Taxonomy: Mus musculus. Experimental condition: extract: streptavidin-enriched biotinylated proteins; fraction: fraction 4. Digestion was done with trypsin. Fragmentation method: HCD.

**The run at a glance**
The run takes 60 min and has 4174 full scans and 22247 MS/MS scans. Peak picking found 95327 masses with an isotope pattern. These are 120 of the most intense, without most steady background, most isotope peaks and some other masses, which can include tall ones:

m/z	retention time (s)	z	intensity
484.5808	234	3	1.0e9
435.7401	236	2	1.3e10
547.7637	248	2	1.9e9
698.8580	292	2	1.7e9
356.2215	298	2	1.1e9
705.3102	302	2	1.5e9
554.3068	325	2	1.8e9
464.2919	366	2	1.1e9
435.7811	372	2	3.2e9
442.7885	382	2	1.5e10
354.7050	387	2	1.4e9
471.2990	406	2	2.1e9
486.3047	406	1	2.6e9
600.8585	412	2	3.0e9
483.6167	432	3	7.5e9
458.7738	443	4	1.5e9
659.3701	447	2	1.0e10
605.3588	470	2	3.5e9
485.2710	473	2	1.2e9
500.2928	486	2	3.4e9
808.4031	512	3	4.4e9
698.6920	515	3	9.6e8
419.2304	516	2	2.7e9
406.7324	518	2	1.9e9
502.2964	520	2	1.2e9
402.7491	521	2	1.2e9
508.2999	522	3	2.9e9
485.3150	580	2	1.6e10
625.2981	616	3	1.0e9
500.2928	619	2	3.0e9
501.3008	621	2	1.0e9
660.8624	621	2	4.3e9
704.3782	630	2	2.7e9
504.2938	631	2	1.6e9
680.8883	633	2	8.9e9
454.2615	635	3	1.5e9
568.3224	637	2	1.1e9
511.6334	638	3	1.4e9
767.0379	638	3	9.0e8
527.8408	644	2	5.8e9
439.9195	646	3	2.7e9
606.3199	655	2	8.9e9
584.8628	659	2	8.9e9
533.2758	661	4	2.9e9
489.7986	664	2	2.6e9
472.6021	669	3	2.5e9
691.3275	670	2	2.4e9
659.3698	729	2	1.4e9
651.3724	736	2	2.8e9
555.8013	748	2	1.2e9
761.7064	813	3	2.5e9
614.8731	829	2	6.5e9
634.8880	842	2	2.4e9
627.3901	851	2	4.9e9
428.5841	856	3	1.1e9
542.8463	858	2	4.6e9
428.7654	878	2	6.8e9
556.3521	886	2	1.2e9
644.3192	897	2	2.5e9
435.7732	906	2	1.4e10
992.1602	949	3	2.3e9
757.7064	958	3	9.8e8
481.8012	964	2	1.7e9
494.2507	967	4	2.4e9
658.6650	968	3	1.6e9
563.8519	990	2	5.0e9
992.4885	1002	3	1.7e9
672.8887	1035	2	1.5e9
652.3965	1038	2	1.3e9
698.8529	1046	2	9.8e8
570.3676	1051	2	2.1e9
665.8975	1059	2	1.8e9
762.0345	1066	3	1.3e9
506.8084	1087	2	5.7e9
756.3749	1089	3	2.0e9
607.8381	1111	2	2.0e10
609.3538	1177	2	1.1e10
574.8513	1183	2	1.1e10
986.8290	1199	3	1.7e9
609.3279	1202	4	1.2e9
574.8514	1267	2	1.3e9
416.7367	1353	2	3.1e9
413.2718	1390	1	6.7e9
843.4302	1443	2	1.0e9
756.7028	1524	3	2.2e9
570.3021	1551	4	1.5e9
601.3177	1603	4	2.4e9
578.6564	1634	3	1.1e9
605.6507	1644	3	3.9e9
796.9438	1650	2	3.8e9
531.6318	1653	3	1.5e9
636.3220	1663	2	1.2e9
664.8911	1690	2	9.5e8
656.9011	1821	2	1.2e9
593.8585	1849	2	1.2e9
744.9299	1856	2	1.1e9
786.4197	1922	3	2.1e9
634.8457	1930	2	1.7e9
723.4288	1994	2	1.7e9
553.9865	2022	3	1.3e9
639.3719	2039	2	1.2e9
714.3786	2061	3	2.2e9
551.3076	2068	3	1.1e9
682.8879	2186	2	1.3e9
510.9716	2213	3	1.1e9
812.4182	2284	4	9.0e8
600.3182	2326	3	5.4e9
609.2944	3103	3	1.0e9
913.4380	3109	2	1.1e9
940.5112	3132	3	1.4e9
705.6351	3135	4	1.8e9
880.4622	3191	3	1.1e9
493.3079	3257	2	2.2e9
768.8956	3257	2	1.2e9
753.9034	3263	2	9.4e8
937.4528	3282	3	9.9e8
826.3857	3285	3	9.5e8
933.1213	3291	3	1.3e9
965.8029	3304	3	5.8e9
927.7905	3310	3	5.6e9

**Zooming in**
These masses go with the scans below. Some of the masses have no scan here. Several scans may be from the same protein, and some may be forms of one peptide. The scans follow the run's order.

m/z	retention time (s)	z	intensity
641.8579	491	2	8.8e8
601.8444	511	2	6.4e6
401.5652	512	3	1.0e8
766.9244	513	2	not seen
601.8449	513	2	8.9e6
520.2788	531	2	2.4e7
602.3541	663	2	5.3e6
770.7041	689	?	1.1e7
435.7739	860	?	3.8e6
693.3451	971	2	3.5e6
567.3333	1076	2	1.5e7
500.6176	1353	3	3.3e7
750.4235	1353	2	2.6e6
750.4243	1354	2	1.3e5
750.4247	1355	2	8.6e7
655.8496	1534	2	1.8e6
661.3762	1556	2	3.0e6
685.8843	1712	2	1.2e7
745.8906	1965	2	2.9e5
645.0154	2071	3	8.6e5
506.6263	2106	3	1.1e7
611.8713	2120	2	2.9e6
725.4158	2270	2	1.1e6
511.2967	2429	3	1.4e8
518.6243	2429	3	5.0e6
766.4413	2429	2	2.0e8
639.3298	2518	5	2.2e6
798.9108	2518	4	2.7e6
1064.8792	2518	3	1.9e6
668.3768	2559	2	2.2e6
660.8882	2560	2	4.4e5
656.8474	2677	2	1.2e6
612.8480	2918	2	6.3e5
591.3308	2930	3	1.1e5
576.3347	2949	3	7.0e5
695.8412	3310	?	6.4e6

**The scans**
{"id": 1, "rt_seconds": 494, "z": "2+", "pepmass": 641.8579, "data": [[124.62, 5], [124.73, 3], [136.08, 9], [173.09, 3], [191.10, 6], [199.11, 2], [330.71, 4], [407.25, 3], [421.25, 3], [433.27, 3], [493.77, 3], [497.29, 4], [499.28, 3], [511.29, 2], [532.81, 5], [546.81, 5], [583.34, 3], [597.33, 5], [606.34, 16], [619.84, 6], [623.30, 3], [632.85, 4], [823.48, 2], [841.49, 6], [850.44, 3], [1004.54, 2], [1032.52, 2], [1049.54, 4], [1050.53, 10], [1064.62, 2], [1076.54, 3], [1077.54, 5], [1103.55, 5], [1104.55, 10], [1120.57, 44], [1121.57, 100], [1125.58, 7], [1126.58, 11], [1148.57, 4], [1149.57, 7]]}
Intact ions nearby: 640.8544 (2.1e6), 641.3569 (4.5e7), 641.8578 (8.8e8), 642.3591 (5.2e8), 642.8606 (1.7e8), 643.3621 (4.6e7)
Rank 1: [TMTpro]-QARPTYATA 0.99
Marked peaks:
| m/z | ion |
|---|---|
| 136.08 | imm. Y |
| 841.49 | b5-NH3 |
| 191.10 | y2 |
| 597.33 | b8++ |
| 546.81 | b7++ |
| 632.85 | precursor-H2O++ |
| 433.27 | b1 |
| 850.44 | y8 |
| 623.30 | y6 |
| 173.09 | y2-H2O |
| 421.25 | b5-NH3++ |
| 511.29 | b6++ |
| 1004.54 | b6-NH3 |

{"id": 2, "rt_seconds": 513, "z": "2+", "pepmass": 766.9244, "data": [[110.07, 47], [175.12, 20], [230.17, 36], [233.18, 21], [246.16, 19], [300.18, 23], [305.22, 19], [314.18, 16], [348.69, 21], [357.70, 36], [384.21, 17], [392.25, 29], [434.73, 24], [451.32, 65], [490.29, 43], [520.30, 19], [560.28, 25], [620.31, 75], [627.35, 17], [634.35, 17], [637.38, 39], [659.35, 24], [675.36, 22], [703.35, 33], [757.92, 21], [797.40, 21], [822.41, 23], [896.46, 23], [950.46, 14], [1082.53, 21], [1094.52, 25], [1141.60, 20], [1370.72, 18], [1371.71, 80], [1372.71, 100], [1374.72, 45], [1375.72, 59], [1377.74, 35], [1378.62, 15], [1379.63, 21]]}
Rank 1: no reliable match

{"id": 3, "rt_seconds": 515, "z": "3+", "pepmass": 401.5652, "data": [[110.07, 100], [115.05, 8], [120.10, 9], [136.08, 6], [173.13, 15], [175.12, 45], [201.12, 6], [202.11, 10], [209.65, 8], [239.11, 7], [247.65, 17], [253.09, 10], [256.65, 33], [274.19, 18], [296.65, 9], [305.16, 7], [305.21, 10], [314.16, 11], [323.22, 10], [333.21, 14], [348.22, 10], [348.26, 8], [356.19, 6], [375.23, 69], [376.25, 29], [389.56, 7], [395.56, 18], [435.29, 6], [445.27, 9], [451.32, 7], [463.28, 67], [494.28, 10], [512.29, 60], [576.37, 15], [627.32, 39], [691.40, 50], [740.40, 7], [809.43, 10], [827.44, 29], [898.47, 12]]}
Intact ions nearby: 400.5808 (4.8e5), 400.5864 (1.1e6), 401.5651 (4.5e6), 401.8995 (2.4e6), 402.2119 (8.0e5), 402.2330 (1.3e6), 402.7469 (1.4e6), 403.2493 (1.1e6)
Rank 1: [TMTpro]-ASLDHTVR 0.99
Marked peaks:
| m/z | ion |
|---|---|
| 110.07 | imm. H |
| 375.23 | y3 |
| 463.28 | b2 |
| 512.29 | y4 |
| 691.40 | b4 |
| 175.12 | y1 |
| 627.32 | y5 |
| 256.65 | y4++ |
| 376.25 | b1 |
| 827.44 | y7 |
| 395.56 | precursor-H2O+++ |
| 274.19 | y2 |
| 247.65 | y4-H2O++ |
| 576.37 | b3 |
| 173.13 | int(SL-CO) |
| 314.16 | y5++ |
| 809.43 | y7-H2O |
| 494.28 | y4-H2O |
| 305.21 | tag ion |
| 253.09 | int(DH) |
| 445.27 | b2-H2O |
| 348.26 | a1 |
| 239.11 | int(HT) |
| 305.16 | y5-H2O++ |
| 740.40 | y6 |
| 435.29 | a2 |
| 201.12 | int(SL) |

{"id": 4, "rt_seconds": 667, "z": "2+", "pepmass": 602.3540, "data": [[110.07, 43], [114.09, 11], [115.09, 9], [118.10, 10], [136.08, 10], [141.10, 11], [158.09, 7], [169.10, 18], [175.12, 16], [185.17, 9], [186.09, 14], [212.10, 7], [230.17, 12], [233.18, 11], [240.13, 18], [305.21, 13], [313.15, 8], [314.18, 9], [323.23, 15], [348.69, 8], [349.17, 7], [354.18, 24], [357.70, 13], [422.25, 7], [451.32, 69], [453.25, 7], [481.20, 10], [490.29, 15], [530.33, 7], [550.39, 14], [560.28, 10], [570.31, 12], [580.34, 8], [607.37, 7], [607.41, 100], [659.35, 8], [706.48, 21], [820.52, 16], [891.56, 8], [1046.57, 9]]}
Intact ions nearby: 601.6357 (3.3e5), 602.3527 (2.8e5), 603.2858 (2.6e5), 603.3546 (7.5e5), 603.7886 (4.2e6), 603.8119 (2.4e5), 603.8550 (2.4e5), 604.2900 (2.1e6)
Rank 1: GSPAANVGVK[TMTpro] 0.99
Marked peaks:
| m/z | ion |
|---|---|
| 607.41 | y3 |
| 451.32 | y1 |
| 354.18 | int(PAAN) |
| 706.48 | y4 |
| 240.13 | int(PAA) |
| 169.10 | int(PA) |
| 820.52 | y5 |
| 186.09 | int(AN) |
| 550.39 | y2 |
| 305.21 | tag ion |
| 141.10 | int(PA-CO) |
| 481.20 | b6-NH3 |
| 313.15 | b4 |
| 891.56 | y6 |
| 530.33 | y8++ |
| 453.25 | int(PAANV) |
| 158.09 | int(AN-CO) |

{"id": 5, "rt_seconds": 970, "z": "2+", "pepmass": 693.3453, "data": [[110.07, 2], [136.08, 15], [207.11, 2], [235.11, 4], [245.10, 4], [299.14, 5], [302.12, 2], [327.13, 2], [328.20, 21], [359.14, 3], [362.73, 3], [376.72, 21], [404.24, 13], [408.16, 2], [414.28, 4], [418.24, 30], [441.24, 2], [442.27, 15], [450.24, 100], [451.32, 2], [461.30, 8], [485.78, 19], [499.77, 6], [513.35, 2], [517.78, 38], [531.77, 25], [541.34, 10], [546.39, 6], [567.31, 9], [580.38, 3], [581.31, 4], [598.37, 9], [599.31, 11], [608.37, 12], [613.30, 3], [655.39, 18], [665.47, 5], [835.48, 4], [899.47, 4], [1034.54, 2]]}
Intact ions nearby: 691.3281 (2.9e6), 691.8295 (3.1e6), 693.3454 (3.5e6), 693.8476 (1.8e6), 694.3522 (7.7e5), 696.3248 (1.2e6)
Rank 1: [TMTpro]-HVGGPM[Oxidation]YYAA 0.95
Marked peaks:
| m/z | ion |
|---|---|
| 450.24 | b6++ |
| 531.77 | b7++ |
| 376.72 | b5++ |
| 655.39 | b4 |
| 442.27 | b1 |
| 136.08 | imm. Y |
| 541.34 | b2 |
| 598.37 | b3 |
| 299.14 | int(YY-CO) |
| 245.10 | int(PM[Oxidation]) |
| 899.47 | b6 |
| 835.48 | b6-CH4SO |
| 235.11 | int(YA) |
| 414.28 | a1 |
| 359.14 | int(GGPM[Oxidation]) |
| 613.30 | b8++ |
| 207.11 | int(YA-CO) |
| 513.35 | a2 |
| 408.16 | int(PM[Oxidation]Y) |
| 441.24 | b6-H2O++ |
| 327.13 | int(YY) |
| 302.12 | int(GPM[Oxidation]) |
| 110.07 | imm. H |

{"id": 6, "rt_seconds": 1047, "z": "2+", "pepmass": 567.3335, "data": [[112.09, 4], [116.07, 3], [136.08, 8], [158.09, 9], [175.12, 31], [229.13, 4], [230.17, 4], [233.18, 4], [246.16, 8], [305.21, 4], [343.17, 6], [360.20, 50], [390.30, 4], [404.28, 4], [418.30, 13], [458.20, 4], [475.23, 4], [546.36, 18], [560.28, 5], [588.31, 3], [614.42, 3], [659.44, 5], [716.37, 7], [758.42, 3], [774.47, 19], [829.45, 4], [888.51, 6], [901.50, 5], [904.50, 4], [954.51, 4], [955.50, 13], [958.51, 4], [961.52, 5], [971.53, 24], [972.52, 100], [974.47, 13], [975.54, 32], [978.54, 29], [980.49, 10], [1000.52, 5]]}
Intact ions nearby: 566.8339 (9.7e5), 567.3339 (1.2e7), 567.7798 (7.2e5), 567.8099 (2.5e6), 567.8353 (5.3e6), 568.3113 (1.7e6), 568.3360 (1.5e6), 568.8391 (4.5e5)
Rank 1: [TMTpro]-LQIDNAR 0.99
Marked peaks:
| m/z | ion |
|---|---|
| 360.20 | y3 |
| 175.12 | y1 |
| 774.47 | b4 |
| 546.36 | b2 |
| 418.30 | b1 |
| 158.09 | y1-NH3 |
| 246.16 | y2 |
| 716.37 | y6 |
| 343.17 | y3-NH3 |
| 888.51 | b5 |
| 659.44 | b3 |
| 112.09 | imm. R-NH3 |
| 305.21 | tag ion |
| 390.30 | a1 |
| 229.13 | y2-NH3 |
| 475.23 | y4 |
| 458.20 | y4-NH3 |
| 588.31 | y5 |

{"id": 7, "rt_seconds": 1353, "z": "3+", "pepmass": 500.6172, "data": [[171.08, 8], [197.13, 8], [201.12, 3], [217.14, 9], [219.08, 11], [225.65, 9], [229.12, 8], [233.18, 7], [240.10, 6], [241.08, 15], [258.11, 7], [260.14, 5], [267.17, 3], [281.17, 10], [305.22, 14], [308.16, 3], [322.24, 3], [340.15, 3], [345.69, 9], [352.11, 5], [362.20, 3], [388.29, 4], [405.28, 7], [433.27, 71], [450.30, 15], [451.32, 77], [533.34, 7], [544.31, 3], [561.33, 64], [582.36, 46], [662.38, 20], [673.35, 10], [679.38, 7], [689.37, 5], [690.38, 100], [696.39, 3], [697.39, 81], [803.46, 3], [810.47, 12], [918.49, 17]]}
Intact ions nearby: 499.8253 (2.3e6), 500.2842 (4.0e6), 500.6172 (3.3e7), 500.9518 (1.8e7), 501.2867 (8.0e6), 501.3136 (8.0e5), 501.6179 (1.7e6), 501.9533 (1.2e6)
Rank 1: [TMTpro]-QQEIDMK[TMTpro] 0.99
Marked peaks:
| m/z | ion |
|---|---|
| 690.38 | b3 |
| 697.39 | y3 |
| 451.32 | y1 |
| 433.27 | b1 |
| 561.33 | b2 |
| 582.36 | y2 |
| 662.38 | a3 |
| 918.49 | b5 |
| 305.22 | tag ion |
| 810.47 | y4 |
| 673.35 | b3-NH3 |
| 229.12 | int(ID) |
| 405.28 | a1 |
| 533.34 | a2 |
| 258.11 | int(QE) |
| 679.38 | y3-H2O |
| 240.10 | int(QE-H2O) |
| 803.46 | b4 |
| 201.12 | int(ID-CO) |
| 544.31 | b2-NH3 |

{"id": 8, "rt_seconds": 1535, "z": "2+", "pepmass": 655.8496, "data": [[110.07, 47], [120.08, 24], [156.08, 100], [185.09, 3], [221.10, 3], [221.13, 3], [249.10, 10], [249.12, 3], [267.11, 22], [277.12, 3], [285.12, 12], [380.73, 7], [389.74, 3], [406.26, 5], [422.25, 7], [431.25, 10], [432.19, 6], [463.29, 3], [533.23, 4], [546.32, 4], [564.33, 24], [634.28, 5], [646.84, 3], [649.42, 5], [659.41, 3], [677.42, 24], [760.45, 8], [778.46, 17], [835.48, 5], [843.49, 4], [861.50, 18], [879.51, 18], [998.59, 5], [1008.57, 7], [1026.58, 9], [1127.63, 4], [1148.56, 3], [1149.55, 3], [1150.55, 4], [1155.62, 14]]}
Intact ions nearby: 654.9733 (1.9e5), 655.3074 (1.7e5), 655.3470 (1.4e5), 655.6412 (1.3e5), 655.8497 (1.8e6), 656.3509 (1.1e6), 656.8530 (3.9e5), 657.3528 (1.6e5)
Rank 1: [TMTpro]-TGTITTFEH 0.99
Marked peaks:
| m/z | ion |
|---|---|
| 156.08 | y1 |
| 110.07 | imm. H |
| 564.33 | b3 |
| 677.42 | b4 |
| 120.08 | imm. F |
| 267.11 | y2-H2O |
| 861.50 | b6-H2O |
| 879.51 | b6 |
| 778.46 | b5 |
| 1155.62 | b8 |
| 285.12 | y2 |
| 1026.58 | b7 |
| 760.45 | b5-H2O |
| 1008.57 | b7-H2O |
| 432.19 | y3 |
| 649.42 | a4 |
| 998.59 | a7 |
| 634.28 | y5 |
| 406.26 | b1 |
| 533.23 | y4 |
| 546.32 | b3-H2O |
| 1127.63 | a8 |
| 659.41 | b4-H2O |
| 646.84 | precursor-H2O++ |
| 463.29 | b2 |
| 249.12 | int(TF) |
| 221.13 | int(TF-CO) |
| 277.12 | int(FE) |

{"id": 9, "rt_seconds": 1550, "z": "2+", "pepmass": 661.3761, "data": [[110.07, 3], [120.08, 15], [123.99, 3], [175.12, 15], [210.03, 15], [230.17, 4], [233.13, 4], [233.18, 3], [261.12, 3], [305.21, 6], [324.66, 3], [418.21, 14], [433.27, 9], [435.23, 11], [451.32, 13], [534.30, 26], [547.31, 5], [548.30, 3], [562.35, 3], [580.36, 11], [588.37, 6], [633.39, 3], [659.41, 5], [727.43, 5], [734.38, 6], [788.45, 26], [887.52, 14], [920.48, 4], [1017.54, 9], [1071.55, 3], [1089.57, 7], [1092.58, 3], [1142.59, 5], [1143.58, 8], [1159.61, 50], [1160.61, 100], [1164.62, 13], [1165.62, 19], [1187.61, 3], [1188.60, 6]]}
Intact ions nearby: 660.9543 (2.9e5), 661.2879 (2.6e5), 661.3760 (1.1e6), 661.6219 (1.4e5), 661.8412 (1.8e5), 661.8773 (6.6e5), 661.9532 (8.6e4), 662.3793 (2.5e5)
Rank 1: [TMTpro]-PSVAEVPYR 0.99
Marked peaks:
| m/z | ion |
|---|---|
| 788.45 | b5 |
| 534.30 | y4 |
| 175.12 | y1 |
| 418.21 | y3-NH3 |
| 887.52 | b6 |
| 435.23 | y3 |
| 588.37 | b3 |
| 734.38 | y6 |
| 305.21 | tag ion |
| 659.41 | b4 |
| 920.48 | y8 |

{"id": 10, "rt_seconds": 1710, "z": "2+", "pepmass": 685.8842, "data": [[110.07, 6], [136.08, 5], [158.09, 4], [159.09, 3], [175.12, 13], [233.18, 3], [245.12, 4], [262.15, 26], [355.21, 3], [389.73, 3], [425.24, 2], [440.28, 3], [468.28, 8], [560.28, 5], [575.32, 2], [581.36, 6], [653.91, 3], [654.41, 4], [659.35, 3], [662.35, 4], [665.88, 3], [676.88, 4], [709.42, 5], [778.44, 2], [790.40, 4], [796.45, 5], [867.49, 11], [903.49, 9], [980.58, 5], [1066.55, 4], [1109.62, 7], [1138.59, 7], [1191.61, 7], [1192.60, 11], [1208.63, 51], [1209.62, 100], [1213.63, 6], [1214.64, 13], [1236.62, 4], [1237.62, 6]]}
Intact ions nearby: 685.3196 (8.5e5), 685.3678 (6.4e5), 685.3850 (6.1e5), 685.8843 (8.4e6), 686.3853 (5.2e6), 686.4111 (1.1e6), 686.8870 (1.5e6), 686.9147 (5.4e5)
Rank 1: [TMTpro]-YLQSAIESR 0.99
Marked peaks:
| m/z | ion |
|---|---|
| 262.15 | y2 |
| 175.12 | y1 |
| 867.49 | b5 |
| 903.49 | y8 |
| 468.28 | b1 |
| 1109.62 | b7 |
| 581.36 | b2 |
| 980.58 | b6 |
| 709.42 | b3 |
| 136.08 | imm. Y |
| 796.45 | b4 |
| 790.40 | y7 |
| 676.88 | precursor-H2O++ |
| 662.35 | y6 |
| 245.12 | y2-NH3 |
| 158.09 | y1-NH3 |
| 440.28 | a1 |
| 778.44 | b4-H2O |
| 575.32 | y5 |

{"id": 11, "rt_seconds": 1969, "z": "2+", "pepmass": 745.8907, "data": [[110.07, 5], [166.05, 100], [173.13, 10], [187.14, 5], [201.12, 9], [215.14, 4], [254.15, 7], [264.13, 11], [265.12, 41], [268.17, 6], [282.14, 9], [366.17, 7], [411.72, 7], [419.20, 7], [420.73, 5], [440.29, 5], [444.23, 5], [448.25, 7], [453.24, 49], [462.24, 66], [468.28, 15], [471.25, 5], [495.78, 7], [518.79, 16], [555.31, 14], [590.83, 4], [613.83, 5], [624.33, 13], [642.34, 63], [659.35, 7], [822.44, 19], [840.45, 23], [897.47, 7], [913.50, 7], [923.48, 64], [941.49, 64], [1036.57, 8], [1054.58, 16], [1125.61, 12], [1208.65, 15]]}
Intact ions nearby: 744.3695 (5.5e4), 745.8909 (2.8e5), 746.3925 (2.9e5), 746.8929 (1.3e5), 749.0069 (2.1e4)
Rank 1: [TMTpro]-YSSPTTIATVM[Oxidation] 0.99
Marked peaks:
| m/z | ion |
|---|---|
| 166.05 | y1 |
| 923.48 | b6-H2O |
| 941.49 | b6 |
| 642.34 | b3 |
| 265.12 | y2 |
| 840.45 | b5 |
| 822.44 | b5-H2O |
| 1054.58 | b7 |
| 468.28 | b1 |
| 1208.65 | b9-H2O |
| 555.31 | b2 |
| 624.33 | b3-H2O |
| 1125.61 | b8 |
| 201.12 | y2-CH4SO |
| 1036.57 | b7-H2O |
| 419.20 | y4-H2O |
| 366.17 | y3 |
| 913.50 | a6 |
| 187.14 | int(TI-CO) |
| 440.29 | a1 |
| 215.14 | int(TI) |

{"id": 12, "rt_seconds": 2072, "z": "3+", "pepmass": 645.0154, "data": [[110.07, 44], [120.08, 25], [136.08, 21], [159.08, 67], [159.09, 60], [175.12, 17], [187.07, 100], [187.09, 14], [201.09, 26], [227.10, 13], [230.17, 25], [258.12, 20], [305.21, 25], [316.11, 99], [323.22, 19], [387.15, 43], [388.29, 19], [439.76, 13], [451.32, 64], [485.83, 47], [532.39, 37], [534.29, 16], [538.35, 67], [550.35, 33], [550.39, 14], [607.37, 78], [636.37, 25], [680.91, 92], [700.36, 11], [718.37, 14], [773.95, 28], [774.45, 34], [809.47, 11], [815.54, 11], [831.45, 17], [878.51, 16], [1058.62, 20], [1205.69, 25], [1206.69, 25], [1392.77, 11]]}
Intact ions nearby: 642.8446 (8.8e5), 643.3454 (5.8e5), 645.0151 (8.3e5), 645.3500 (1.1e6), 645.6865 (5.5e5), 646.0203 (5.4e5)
Rank 1: DAEAWFNEK[TMTpro]SK[TMTpro] 0.99
Marked peaks:
| m/z | ion |
|---|---|
| 187.07 | b2 |
| 316.11 | b3 |
| 680.91 | y6++ |
| 607.37 | y5++ |
| 538.35 | y2 |
| 159.08 | a2 |
| 451.32 | y1 |
| 159.09 | imm. W |
| 485.83 | y3++ |
| 387.15 | b4 |
| 774.45 | y7++ M+1 |
| 550.35 | y4++ |
| 773.95 | y7++ |
| 201.09 | int(AE) |
| 305.21 | tag ion |
| 120.08 | imm. F |
| 258.12 | int(AW) |
| 809.47 | y8++ |

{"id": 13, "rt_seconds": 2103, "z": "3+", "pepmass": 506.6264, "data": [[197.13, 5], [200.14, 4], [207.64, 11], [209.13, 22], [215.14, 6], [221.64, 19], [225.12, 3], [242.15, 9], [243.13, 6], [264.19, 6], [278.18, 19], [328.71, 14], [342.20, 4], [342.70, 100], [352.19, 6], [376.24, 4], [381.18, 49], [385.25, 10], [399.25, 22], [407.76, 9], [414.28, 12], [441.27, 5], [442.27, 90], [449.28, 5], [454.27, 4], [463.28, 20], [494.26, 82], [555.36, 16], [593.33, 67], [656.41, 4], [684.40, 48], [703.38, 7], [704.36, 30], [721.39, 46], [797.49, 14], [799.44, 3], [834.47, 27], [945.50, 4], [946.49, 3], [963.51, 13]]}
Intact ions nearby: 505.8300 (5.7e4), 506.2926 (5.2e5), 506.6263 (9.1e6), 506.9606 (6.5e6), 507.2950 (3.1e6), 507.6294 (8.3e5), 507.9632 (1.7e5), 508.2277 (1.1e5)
Rank 1: [TMTpro]-HLEIIYAINQ 0.55
Marked peaks:
| m/z | ion |
|---|---|
| 342.70 | b3++ |
| 442.27 | b1 |
| 684.40 | b3 |
| 721.39 | y6 |
| 704.36 | y6-NH3 |
| 834.47 | y7 |
| 399.25 | b4++ |
| 221.64 | b1++ |
| 278.18 | b2++ |
| 555.36 | b2 |
| 797.49 | b4 |
| 963.51 | y8 |
| 414.28 | a1 |
| 243.13 | int(LE) |
| 215.14 | int(LE-CO) |
| 945.50 | y8-H2O |
| 656.41 | a3 |
| 225.12 | int(LE-H2O) |
| 946.49 | y8-NH3 |

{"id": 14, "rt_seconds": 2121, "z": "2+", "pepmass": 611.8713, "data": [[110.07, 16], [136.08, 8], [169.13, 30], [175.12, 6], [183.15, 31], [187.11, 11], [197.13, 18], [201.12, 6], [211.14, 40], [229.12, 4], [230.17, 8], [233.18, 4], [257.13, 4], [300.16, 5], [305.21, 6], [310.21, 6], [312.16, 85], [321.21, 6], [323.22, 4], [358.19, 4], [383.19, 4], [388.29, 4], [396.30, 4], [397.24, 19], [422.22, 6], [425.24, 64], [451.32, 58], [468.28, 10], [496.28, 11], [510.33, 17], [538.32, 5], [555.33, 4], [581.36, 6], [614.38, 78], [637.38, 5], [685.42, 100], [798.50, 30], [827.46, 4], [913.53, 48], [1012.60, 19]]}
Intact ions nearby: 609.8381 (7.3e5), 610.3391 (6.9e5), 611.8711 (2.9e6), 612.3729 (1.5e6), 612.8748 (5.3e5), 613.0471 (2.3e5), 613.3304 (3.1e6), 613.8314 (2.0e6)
Rank 1: LPVEVAYK[TMTpro] 0.99
Marked peaks:
| m/z | ion |
|---|---|
| 685.42 | y3 |
| 614.38 | y2 |
| 425.24 | int(PVEV) |
| 451.32 | y1 |
| 913.53 | y5 |
| 211.14 | b2 |
| 183.15 | a2 |
| 169.13 | int(PV-CO) |
| 1012.60 | y6 |
| 197.13 | int(PV) |
| 510.33 | a5 |
| 496.28 | int(PVEVA) |
| 136.08 | imm. Y |
| 201.12 | int(VE-CO) |
| 305.21 | tag ion |
| 310.21 | b3 |
| 300.16 | int(EVA) |
| 538.32 | b5 |
| 229.12 | int(VE) |
| 555.33 | y7++ |

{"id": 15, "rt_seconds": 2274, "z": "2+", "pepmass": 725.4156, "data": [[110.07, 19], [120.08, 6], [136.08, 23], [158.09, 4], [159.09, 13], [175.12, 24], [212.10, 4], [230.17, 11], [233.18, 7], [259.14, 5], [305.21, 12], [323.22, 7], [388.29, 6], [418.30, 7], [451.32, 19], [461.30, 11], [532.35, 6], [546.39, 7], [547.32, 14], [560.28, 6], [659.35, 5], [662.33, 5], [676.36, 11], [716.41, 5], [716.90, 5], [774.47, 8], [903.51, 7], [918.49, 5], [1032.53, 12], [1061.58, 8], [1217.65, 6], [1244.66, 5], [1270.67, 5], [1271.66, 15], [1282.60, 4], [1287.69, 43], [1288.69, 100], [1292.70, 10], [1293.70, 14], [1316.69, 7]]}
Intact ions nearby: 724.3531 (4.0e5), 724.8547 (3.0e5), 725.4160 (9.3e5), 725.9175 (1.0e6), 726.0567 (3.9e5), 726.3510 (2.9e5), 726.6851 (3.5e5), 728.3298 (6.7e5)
Rank 1: [TMTpro]-LNLEETGLTR 0.99
Marked peaks:
| m/z | ion |
|---|---|
| 175.12 | y1 |
| 547.32 | y5 |
| 305.21 | tag ion |
| 1032.53 | y9 |
| 676.36 | y6 |
| 774.47 | b4 |
| 1061.58 | b7 |
| 418.30 | b1 |
| 903.51 | b5 |
| 532.35 | b2 |
| 716.90 | precursor-NH3++ |
| 716.41 | precursor-H2O++ |
| 918.49 | y8 |
| 259.14 | y2-NH3 |
| 659.35 | y6-NH3 |
| 158.09 | y1-NH3 |

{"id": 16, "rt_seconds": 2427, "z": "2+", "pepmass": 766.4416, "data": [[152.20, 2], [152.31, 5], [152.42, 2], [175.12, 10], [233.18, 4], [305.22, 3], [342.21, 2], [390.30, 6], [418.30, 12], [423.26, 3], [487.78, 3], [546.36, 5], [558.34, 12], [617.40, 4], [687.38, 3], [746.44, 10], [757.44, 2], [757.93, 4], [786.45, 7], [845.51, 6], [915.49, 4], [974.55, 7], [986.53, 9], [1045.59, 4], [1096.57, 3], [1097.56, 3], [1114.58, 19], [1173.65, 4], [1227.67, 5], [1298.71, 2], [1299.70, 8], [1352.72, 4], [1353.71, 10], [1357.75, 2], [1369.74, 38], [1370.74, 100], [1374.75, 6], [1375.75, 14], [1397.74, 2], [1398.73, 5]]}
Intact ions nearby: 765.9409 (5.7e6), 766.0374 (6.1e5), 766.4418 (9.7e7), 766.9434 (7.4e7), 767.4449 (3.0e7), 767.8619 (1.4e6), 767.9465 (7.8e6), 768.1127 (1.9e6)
Rank 1: [TMTpro]-IQAEVEAQLAR 0.99
Marked peaks:
| m/z | ion |
|---|---|
| 1114.58 | y10 |
| 558.34 | y5 |
| 418.30 | b1 |
| 175.12 | y1 |
| 746.44 | b4 |
| 986.53 | y9 |
| 786.45 | y7 |
| 974.55 | b6 |
| 390.30 | a1 |
| 845.51 | b5 |
| 546.36 | b2 |
| 1045.59 | b7 |
| 757.93 | precursor-NH3++ |
| 1173.65 | b8 |
| 617.40 | b3 |
| 915.49 | y8 |
| 305.22 | tag ion |
| 687.38 | y6 |
| 1096.57 | y10-H2O |
| 1097.56 | y10-NH3 |
| 342.21 | y3-NH3 |
| 757.44 | precursor-H2O++ |
| 1357.75 | b10 |

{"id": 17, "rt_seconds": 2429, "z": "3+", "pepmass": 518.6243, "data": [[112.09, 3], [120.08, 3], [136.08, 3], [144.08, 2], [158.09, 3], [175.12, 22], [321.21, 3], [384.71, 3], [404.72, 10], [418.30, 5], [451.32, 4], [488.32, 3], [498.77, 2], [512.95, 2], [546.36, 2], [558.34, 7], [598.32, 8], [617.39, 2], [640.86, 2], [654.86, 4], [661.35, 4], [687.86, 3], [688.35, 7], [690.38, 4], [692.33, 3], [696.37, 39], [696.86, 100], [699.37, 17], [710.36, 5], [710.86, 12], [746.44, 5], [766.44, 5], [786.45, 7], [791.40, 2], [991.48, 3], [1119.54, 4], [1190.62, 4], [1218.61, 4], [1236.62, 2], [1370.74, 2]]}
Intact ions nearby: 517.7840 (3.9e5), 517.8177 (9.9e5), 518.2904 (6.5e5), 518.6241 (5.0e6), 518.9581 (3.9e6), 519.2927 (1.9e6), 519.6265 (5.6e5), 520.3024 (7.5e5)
Against scan 16, this peptide measures about 21.98 Da heavier. Recurring here: that scan's b1, b2, b3, y1, y5 and y7.
Rank 1: [TMTpro]-IQAEVEAQLAR and a sodium ion in place of a proton (+21.982 Da), position not fixed by the fragments 0.90
Marked peaks:
| m/z | ion |
|---|---|
| 175.12 | y1 |
| 558.34 | y5 |
| 786.45 | y7 |
| 418.30 | b1 |
| 1119.54 | y10-NH3 |
| 112.09 | imm. R-NH3 |
| 991.48 | y9-NH3 |
| 158.09 | y1-NH3 |
| 617.39 | b3 |
| 546.36 | b2 |
| 512.95 | precursor-NH3+++ |

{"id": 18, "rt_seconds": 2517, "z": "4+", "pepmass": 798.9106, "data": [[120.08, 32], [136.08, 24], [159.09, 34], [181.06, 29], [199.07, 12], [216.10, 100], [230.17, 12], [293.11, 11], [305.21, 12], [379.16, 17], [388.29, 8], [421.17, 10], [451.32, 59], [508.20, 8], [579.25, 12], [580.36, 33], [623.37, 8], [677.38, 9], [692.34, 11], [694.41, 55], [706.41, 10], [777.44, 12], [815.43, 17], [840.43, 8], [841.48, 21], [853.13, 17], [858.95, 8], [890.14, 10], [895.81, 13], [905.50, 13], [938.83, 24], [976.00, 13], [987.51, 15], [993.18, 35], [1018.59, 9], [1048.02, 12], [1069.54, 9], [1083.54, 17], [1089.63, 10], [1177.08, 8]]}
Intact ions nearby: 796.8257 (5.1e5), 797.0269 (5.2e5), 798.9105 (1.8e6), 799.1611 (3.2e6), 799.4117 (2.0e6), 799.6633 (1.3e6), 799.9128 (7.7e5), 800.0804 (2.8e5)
Rank 1: SQYEQLAEQNRK[TMTpro]DAEAWFNEK[TMTpro] 0.99
Marked peaks:
| m/z | ion |
|---|---|
| 216.10 | b2 |
| 451.32 | y1 |
| 694.41 | y3 |
| 993.18 | y19+++ |
| 159.09 | imm. W |
| 580.36 | y2 |
| 120.08 | imm. F |
| 938.83 | y18+++ |
| 136.08 | imm. Y |
| 841.48 | y4 |
| 379.16 | b3 |
| 1083.54 | b16++ |
| 853.13 | y16+++ |
| 815.43 | y15+++ |
| 895.81 | y17+++ |
| 1048.02 | b15++ |
| 199.07 | b2-NH3 |
| 305.21 | tag ion |
| 293.11 | int(YE) |
| 421.17 | int(QYE) |
| 677.38 | y3-NH3 |
| 508.20 | b4 |

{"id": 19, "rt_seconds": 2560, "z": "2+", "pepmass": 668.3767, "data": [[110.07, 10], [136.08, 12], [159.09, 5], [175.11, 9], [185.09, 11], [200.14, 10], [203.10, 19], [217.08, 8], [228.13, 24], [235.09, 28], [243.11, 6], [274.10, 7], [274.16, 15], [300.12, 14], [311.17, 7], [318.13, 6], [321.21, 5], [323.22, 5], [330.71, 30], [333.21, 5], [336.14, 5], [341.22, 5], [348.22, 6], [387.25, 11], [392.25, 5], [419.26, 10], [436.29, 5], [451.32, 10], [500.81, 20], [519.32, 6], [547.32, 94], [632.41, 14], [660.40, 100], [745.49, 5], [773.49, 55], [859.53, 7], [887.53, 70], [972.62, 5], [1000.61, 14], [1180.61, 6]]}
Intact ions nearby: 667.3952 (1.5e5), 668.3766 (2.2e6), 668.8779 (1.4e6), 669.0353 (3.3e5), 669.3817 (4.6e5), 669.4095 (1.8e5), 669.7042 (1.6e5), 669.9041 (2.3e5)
Rank 1: [TMTpro]-NQILNLTTD 0.99
Marked peaks:
| m/z | ion |
|---|---|
| 660.40 | b3 |
| 547.32 | b2 |
| 887.53 | b5 |
| 773.49 | b4 |
| 235.09 | y2 |
| 228.13 | int(LN) |
| 203.10 | int(TT) |
| 632.41 | a3 |
| 1000.61 | b6 |
| 185.09 | int(TT-H2O) |
| 419.26 | b1 |
| 200.14 | int(LN-CO) |
| 175.11 | int(TT-CO) |
| 217.08 | y2-H2O |
| 859.53 | a5 |
| 318.13 | y3-H2O |
| 519.32 | a2 |
| 336.14 | y3 |
| 745.49 | a4 |
| 341.22 | int(ILN) |
| 972.62 | a6 |

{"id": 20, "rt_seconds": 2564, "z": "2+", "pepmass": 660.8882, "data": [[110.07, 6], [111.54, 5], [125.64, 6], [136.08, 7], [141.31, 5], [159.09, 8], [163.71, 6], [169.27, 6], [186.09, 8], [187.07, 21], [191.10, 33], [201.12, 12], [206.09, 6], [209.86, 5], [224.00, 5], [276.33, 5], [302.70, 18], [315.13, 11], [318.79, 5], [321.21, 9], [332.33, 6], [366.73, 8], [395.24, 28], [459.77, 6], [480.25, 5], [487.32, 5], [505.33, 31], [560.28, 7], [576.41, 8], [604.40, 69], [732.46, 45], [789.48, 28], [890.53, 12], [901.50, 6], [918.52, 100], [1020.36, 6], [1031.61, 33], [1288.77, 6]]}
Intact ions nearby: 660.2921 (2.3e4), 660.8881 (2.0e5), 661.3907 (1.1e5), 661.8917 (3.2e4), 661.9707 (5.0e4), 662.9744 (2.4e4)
Rank 1: [TMTpro]-SLVQGELVTA 0.99
Marked peaks:
| m/z | ion |
|---|---|
| 918.52 | b6 |
| 604.40 | b3 |
| 732.46 | b4 |
| 1031.61 | b7 |
| 191.10 | y2 |
| 505.33 | b2 |
| 789.48 | b5 |
| 187.07 | int(GE) |
| 201.12 | int(VT) |
| 890.53 | a6 |
| 315.13 | int(QGE) |
| 576.41 | a3 |
| 186.09 | int(QG) |
| 901.50 | b6-NH3 |
| 487.32 | b2-H2O |

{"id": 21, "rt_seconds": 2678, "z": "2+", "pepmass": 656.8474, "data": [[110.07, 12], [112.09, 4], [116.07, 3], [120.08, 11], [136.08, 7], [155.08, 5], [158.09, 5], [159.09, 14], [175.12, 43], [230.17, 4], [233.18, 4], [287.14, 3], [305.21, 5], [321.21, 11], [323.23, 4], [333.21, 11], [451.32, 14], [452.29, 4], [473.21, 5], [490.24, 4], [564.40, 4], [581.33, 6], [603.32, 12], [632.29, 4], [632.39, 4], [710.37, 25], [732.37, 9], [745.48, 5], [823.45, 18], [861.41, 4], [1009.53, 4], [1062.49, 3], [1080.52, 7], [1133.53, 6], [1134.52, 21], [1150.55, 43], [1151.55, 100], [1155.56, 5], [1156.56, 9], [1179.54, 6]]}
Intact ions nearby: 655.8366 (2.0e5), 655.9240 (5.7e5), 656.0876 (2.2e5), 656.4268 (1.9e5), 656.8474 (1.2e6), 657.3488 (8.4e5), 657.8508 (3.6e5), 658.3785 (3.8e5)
Rank 1: [TMTpro]-FEEIWER 0.99
Marked peaks:
| m/z | ion |
|---|---|
| 175.12 | y1 |
| 710.37 | b3 |
| 823.45 | b4 |
| 159.09 | imm. W |
| 603.32 | y4 |
| 120.08 | imm. F |
| 732.37 | y5 |
| 581.33 | b2 |
| 305.21 | tag ion |
| 158.09 | y1-NH3 |
| 473.21 | y3-NH3 |
| 861.41 | y6 |
| 452.29 | b1 |
| 1009.53 | b5 |
| 490.24 | y3 |
| 112.09 | imm. R-NH3 |
| 287.14 | y2-NH3 |

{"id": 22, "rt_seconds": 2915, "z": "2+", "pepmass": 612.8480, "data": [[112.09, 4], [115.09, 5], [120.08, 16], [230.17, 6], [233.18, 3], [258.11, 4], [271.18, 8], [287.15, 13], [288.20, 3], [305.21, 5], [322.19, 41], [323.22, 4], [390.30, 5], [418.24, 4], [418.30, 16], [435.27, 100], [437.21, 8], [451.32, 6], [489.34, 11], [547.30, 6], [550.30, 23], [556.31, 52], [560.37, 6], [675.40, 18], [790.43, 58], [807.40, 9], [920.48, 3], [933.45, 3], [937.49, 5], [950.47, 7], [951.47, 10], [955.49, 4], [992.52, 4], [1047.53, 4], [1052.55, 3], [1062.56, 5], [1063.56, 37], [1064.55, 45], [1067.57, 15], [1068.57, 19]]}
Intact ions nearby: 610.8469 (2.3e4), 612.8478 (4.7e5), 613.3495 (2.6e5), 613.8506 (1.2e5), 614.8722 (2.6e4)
Rank 1: [TMTpro]-LAADDFRL 0.99
Marked peaks:
| m/z | ion |
|---|---|
| 435.27 | y3 |
| 790.43 | b5 |
| 550.30 | y4 |
| 675.40 | b4 |
| 120.08 | imm. F |
| 418.30 | b1 |
| 489.34 | b2 |
| 807.40 | y7 |
| 271.18 | y2-NH3 |
| 547.30 | b7++ |
| 560.37 | b3 |
| 305.21 | tag ion |
| 390.30 | a1 |
| 937.49 | b6 |
| 418.24 | y3-NH3 |
| 112.09 | imm. R-NH3 |
| 258.11 | int(AAD) |
| 288.20 | y2 |

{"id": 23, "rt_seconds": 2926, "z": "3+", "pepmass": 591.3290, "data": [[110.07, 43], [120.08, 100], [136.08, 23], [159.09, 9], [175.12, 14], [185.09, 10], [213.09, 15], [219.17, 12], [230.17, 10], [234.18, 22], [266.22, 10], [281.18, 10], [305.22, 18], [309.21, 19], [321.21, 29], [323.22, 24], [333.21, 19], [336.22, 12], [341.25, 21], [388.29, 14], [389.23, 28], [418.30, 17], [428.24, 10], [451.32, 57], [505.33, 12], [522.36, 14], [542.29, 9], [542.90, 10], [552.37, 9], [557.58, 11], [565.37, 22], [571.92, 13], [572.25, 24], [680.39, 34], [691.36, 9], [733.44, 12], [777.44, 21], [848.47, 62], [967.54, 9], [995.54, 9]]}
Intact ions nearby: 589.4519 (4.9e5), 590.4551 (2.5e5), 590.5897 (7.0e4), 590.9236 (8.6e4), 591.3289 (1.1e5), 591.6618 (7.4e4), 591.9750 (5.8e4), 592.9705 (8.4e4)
Rank 1: [TMTpro]-LSLDDFPDNK[TMTpro] 0.99
Marked peaks:
| m/z | ion |
|---|---|
| 120.08 | imm. F |
| 848.47 | b5 |
| 451.32 | y1 |
| 680.39 | y3 |
| 389.23 | y4++ |
| 565.37 | y2 |
| 777.44 | y4 |
| 305.22 | tag ion |
| 418.30 | b1 |
| 213.09 | int(PD) |
| 505.33 | b2 |
| 733.44 | b4 |
| 185.09 | int(PD-CO) |
| 995.54 | b6 |
| 967.54 | a6 |

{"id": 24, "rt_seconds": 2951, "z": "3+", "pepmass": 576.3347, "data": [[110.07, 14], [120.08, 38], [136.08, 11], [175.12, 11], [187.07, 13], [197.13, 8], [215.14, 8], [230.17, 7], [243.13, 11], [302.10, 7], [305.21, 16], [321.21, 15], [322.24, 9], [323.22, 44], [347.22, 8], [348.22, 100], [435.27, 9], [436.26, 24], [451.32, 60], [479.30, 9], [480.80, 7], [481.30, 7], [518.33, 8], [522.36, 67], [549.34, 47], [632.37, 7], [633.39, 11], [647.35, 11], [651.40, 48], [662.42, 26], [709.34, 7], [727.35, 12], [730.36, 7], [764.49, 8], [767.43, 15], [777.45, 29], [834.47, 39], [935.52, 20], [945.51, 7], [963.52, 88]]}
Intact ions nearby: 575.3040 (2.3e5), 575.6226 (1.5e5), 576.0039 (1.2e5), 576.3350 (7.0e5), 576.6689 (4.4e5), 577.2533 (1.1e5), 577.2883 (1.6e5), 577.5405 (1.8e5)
Rank 1: [TMTpro]-MLLDGEIEAK[TMTpro] 0.99
Marked peaks:
| m/z | ion |
|---|---|
| 963.52 | b6 |
| 522.36 | y2 |
| 451.32 | y1 |
| 651.40 | y3 |
| 549.34 | b2 |
| 834.47 | b5 |
| 777.45 | b4 |
| 662.42 | b3 |
| 436.26 | b1 |
| 935.52 | a6 |
| 305.21 | tag ion |
| 187.07 | int(GE) |
| 243.13 | int(EI) |
| 633.39 | y3-H2O |
| 764.49 | y4 |
| 215.14 | int(EI-CO) |
| 302.10 | int(DGE) |
| 945.51 | b6-H2O |

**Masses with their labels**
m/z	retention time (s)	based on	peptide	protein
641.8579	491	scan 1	[TMTpro]-QARPTYATA	Myo6
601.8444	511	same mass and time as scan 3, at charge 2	[TMTpro]-ASLDHTVR	Ehhadh
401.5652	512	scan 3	[TMTpro]-ASLDHTVR	Ehhadh
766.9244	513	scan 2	no label	-
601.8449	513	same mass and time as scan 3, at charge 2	[TMTpro]-ASLDHTVR	Ehhadh
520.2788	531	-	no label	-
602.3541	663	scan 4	GSPAANVGVK[TMTpro]	TTR of Bos taurus, a contaminant
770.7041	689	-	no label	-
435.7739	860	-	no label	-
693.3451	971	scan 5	[TMTpro]-HVGGPM[Oxidation]YYAA	Ehhadh
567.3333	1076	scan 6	[TMTpro]-LQIDNAR	KRT10 of Homo sapiens (or a close relative), a contaminant
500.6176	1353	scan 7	[TMTpro]-QQEIDMK[TMTpro]	Myo6
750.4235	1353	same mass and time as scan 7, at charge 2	[TMTpro]-QQEIDMK[TMTpro]	Myo6
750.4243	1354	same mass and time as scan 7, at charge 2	[TMTpro]-QQEIDMK[TMTpro]	Myo6
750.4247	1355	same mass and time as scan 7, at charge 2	[TMTpro]-QQEIDMK[TMTpro]	Myo6
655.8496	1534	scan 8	[TMTpro]-TGTITTFEH	Eef2
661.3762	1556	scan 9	[TMTpro]-PSVAEVPYR	Septin9
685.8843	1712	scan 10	[TMTpro]-YLQSAIESR	Myo6
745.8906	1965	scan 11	[TMTpro]-YSSPTTIATVM[Oxidation]	Ehhadh
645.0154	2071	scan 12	DAEAWFNEK[TMTpro]SK[TMTpro]	KRT10 of Homo sapiens (or a close relative), a contaminant
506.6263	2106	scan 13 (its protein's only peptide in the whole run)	[TMTpro]-HLEIIYAINQ (uncertain)	Pygb, if the peptide is right (rests on one peptide)
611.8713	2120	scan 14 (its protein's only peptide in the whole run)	LPVEVAYK[TMTpro]	Plec (rests on one peptide)
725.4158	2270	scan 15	[TMTpro]-LNLEETGLTR	Myo6
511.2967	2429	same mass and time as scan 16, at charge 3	[TMTpro]-IQAEVEAQLAR	Myo6
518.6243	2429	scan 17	[TMTpro]-IQAEVEAQLAR + a sodium ion in place of a proton (+21.982 Da) (site open)	Myo6
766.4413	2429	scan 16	[TMTpro]-IQAEVEAQLAR	Myo6
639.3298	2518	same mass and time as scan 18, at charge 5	SQYEQLAEQNRK[TMTpro]DAEAWFNEK[TMTpro]	KRT10 of Homo sapiens (or a close relative), a contaminant
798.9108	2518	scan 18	SQYEQLAEQNRK[TMTpro]DAEAWFNEK[TMTpro]	KRT10 of Homo sapiens (or a close relative), a contaminant
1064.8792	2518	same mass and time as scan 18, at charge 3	SQYEQLAEQNRK[TMTpro]DAEAWFNEK[TMTpro]	KRT10 of Homo sapiens (or a close relative), a contaminant
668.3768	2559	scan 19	[TMTpro]-NQILNLTTD	KRT10 of Homo sapiens (or a close relative), a contaminant
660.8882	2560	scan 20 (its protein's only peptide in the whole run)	[TMTpro]-SLVQGELVTA	Add1 (rests on one peptide)
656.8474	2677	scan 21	[TMTpro]-FEEIWER	Myo6
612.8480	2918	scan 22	[TMTpro]-LAADDFRL	KRT10 of Homo sapiens (or a close relative), a contaminant
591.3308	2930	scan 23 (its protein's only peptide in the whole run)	[TMTpro]-LSLDDFPDNK[TMTpro]	Tanc1 (rests on one peptide)
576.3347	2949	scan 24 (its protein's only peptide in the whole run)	[TMTpro]-MLLDGEIEAK[TMTpro]	Aass (rests on one peptide)
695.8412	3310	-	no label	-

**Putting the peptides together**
- Scans 1, 7, 10, 15, 16, 17 and 21: 6 peptides of Unconventional myosin-VI (Myo6, Q64331). These scans cover residues 981-991, 1136-1142, 1206-1215, 1226-1232 and 1238-1255 of its 1262 residues.
- Scans 3, 5 and 11: 3 peptides of Peroxisomal bifunctional enzyme (Ehhadh, Q9DBM2). These scans cover residues 39-46, 445-455 and 654-663 of its 718 residues.
- Scans 6, 12, 18, 19 and 22: 5 peptides of Keratin, type I cytoskeletal 10 (KRT10, P13645, Homo sapiens), a common contaminant. These scans cover residues 208-216, 222-236 and 323-345 of its 584 residues. 2 of the peptides could also come from a close relative.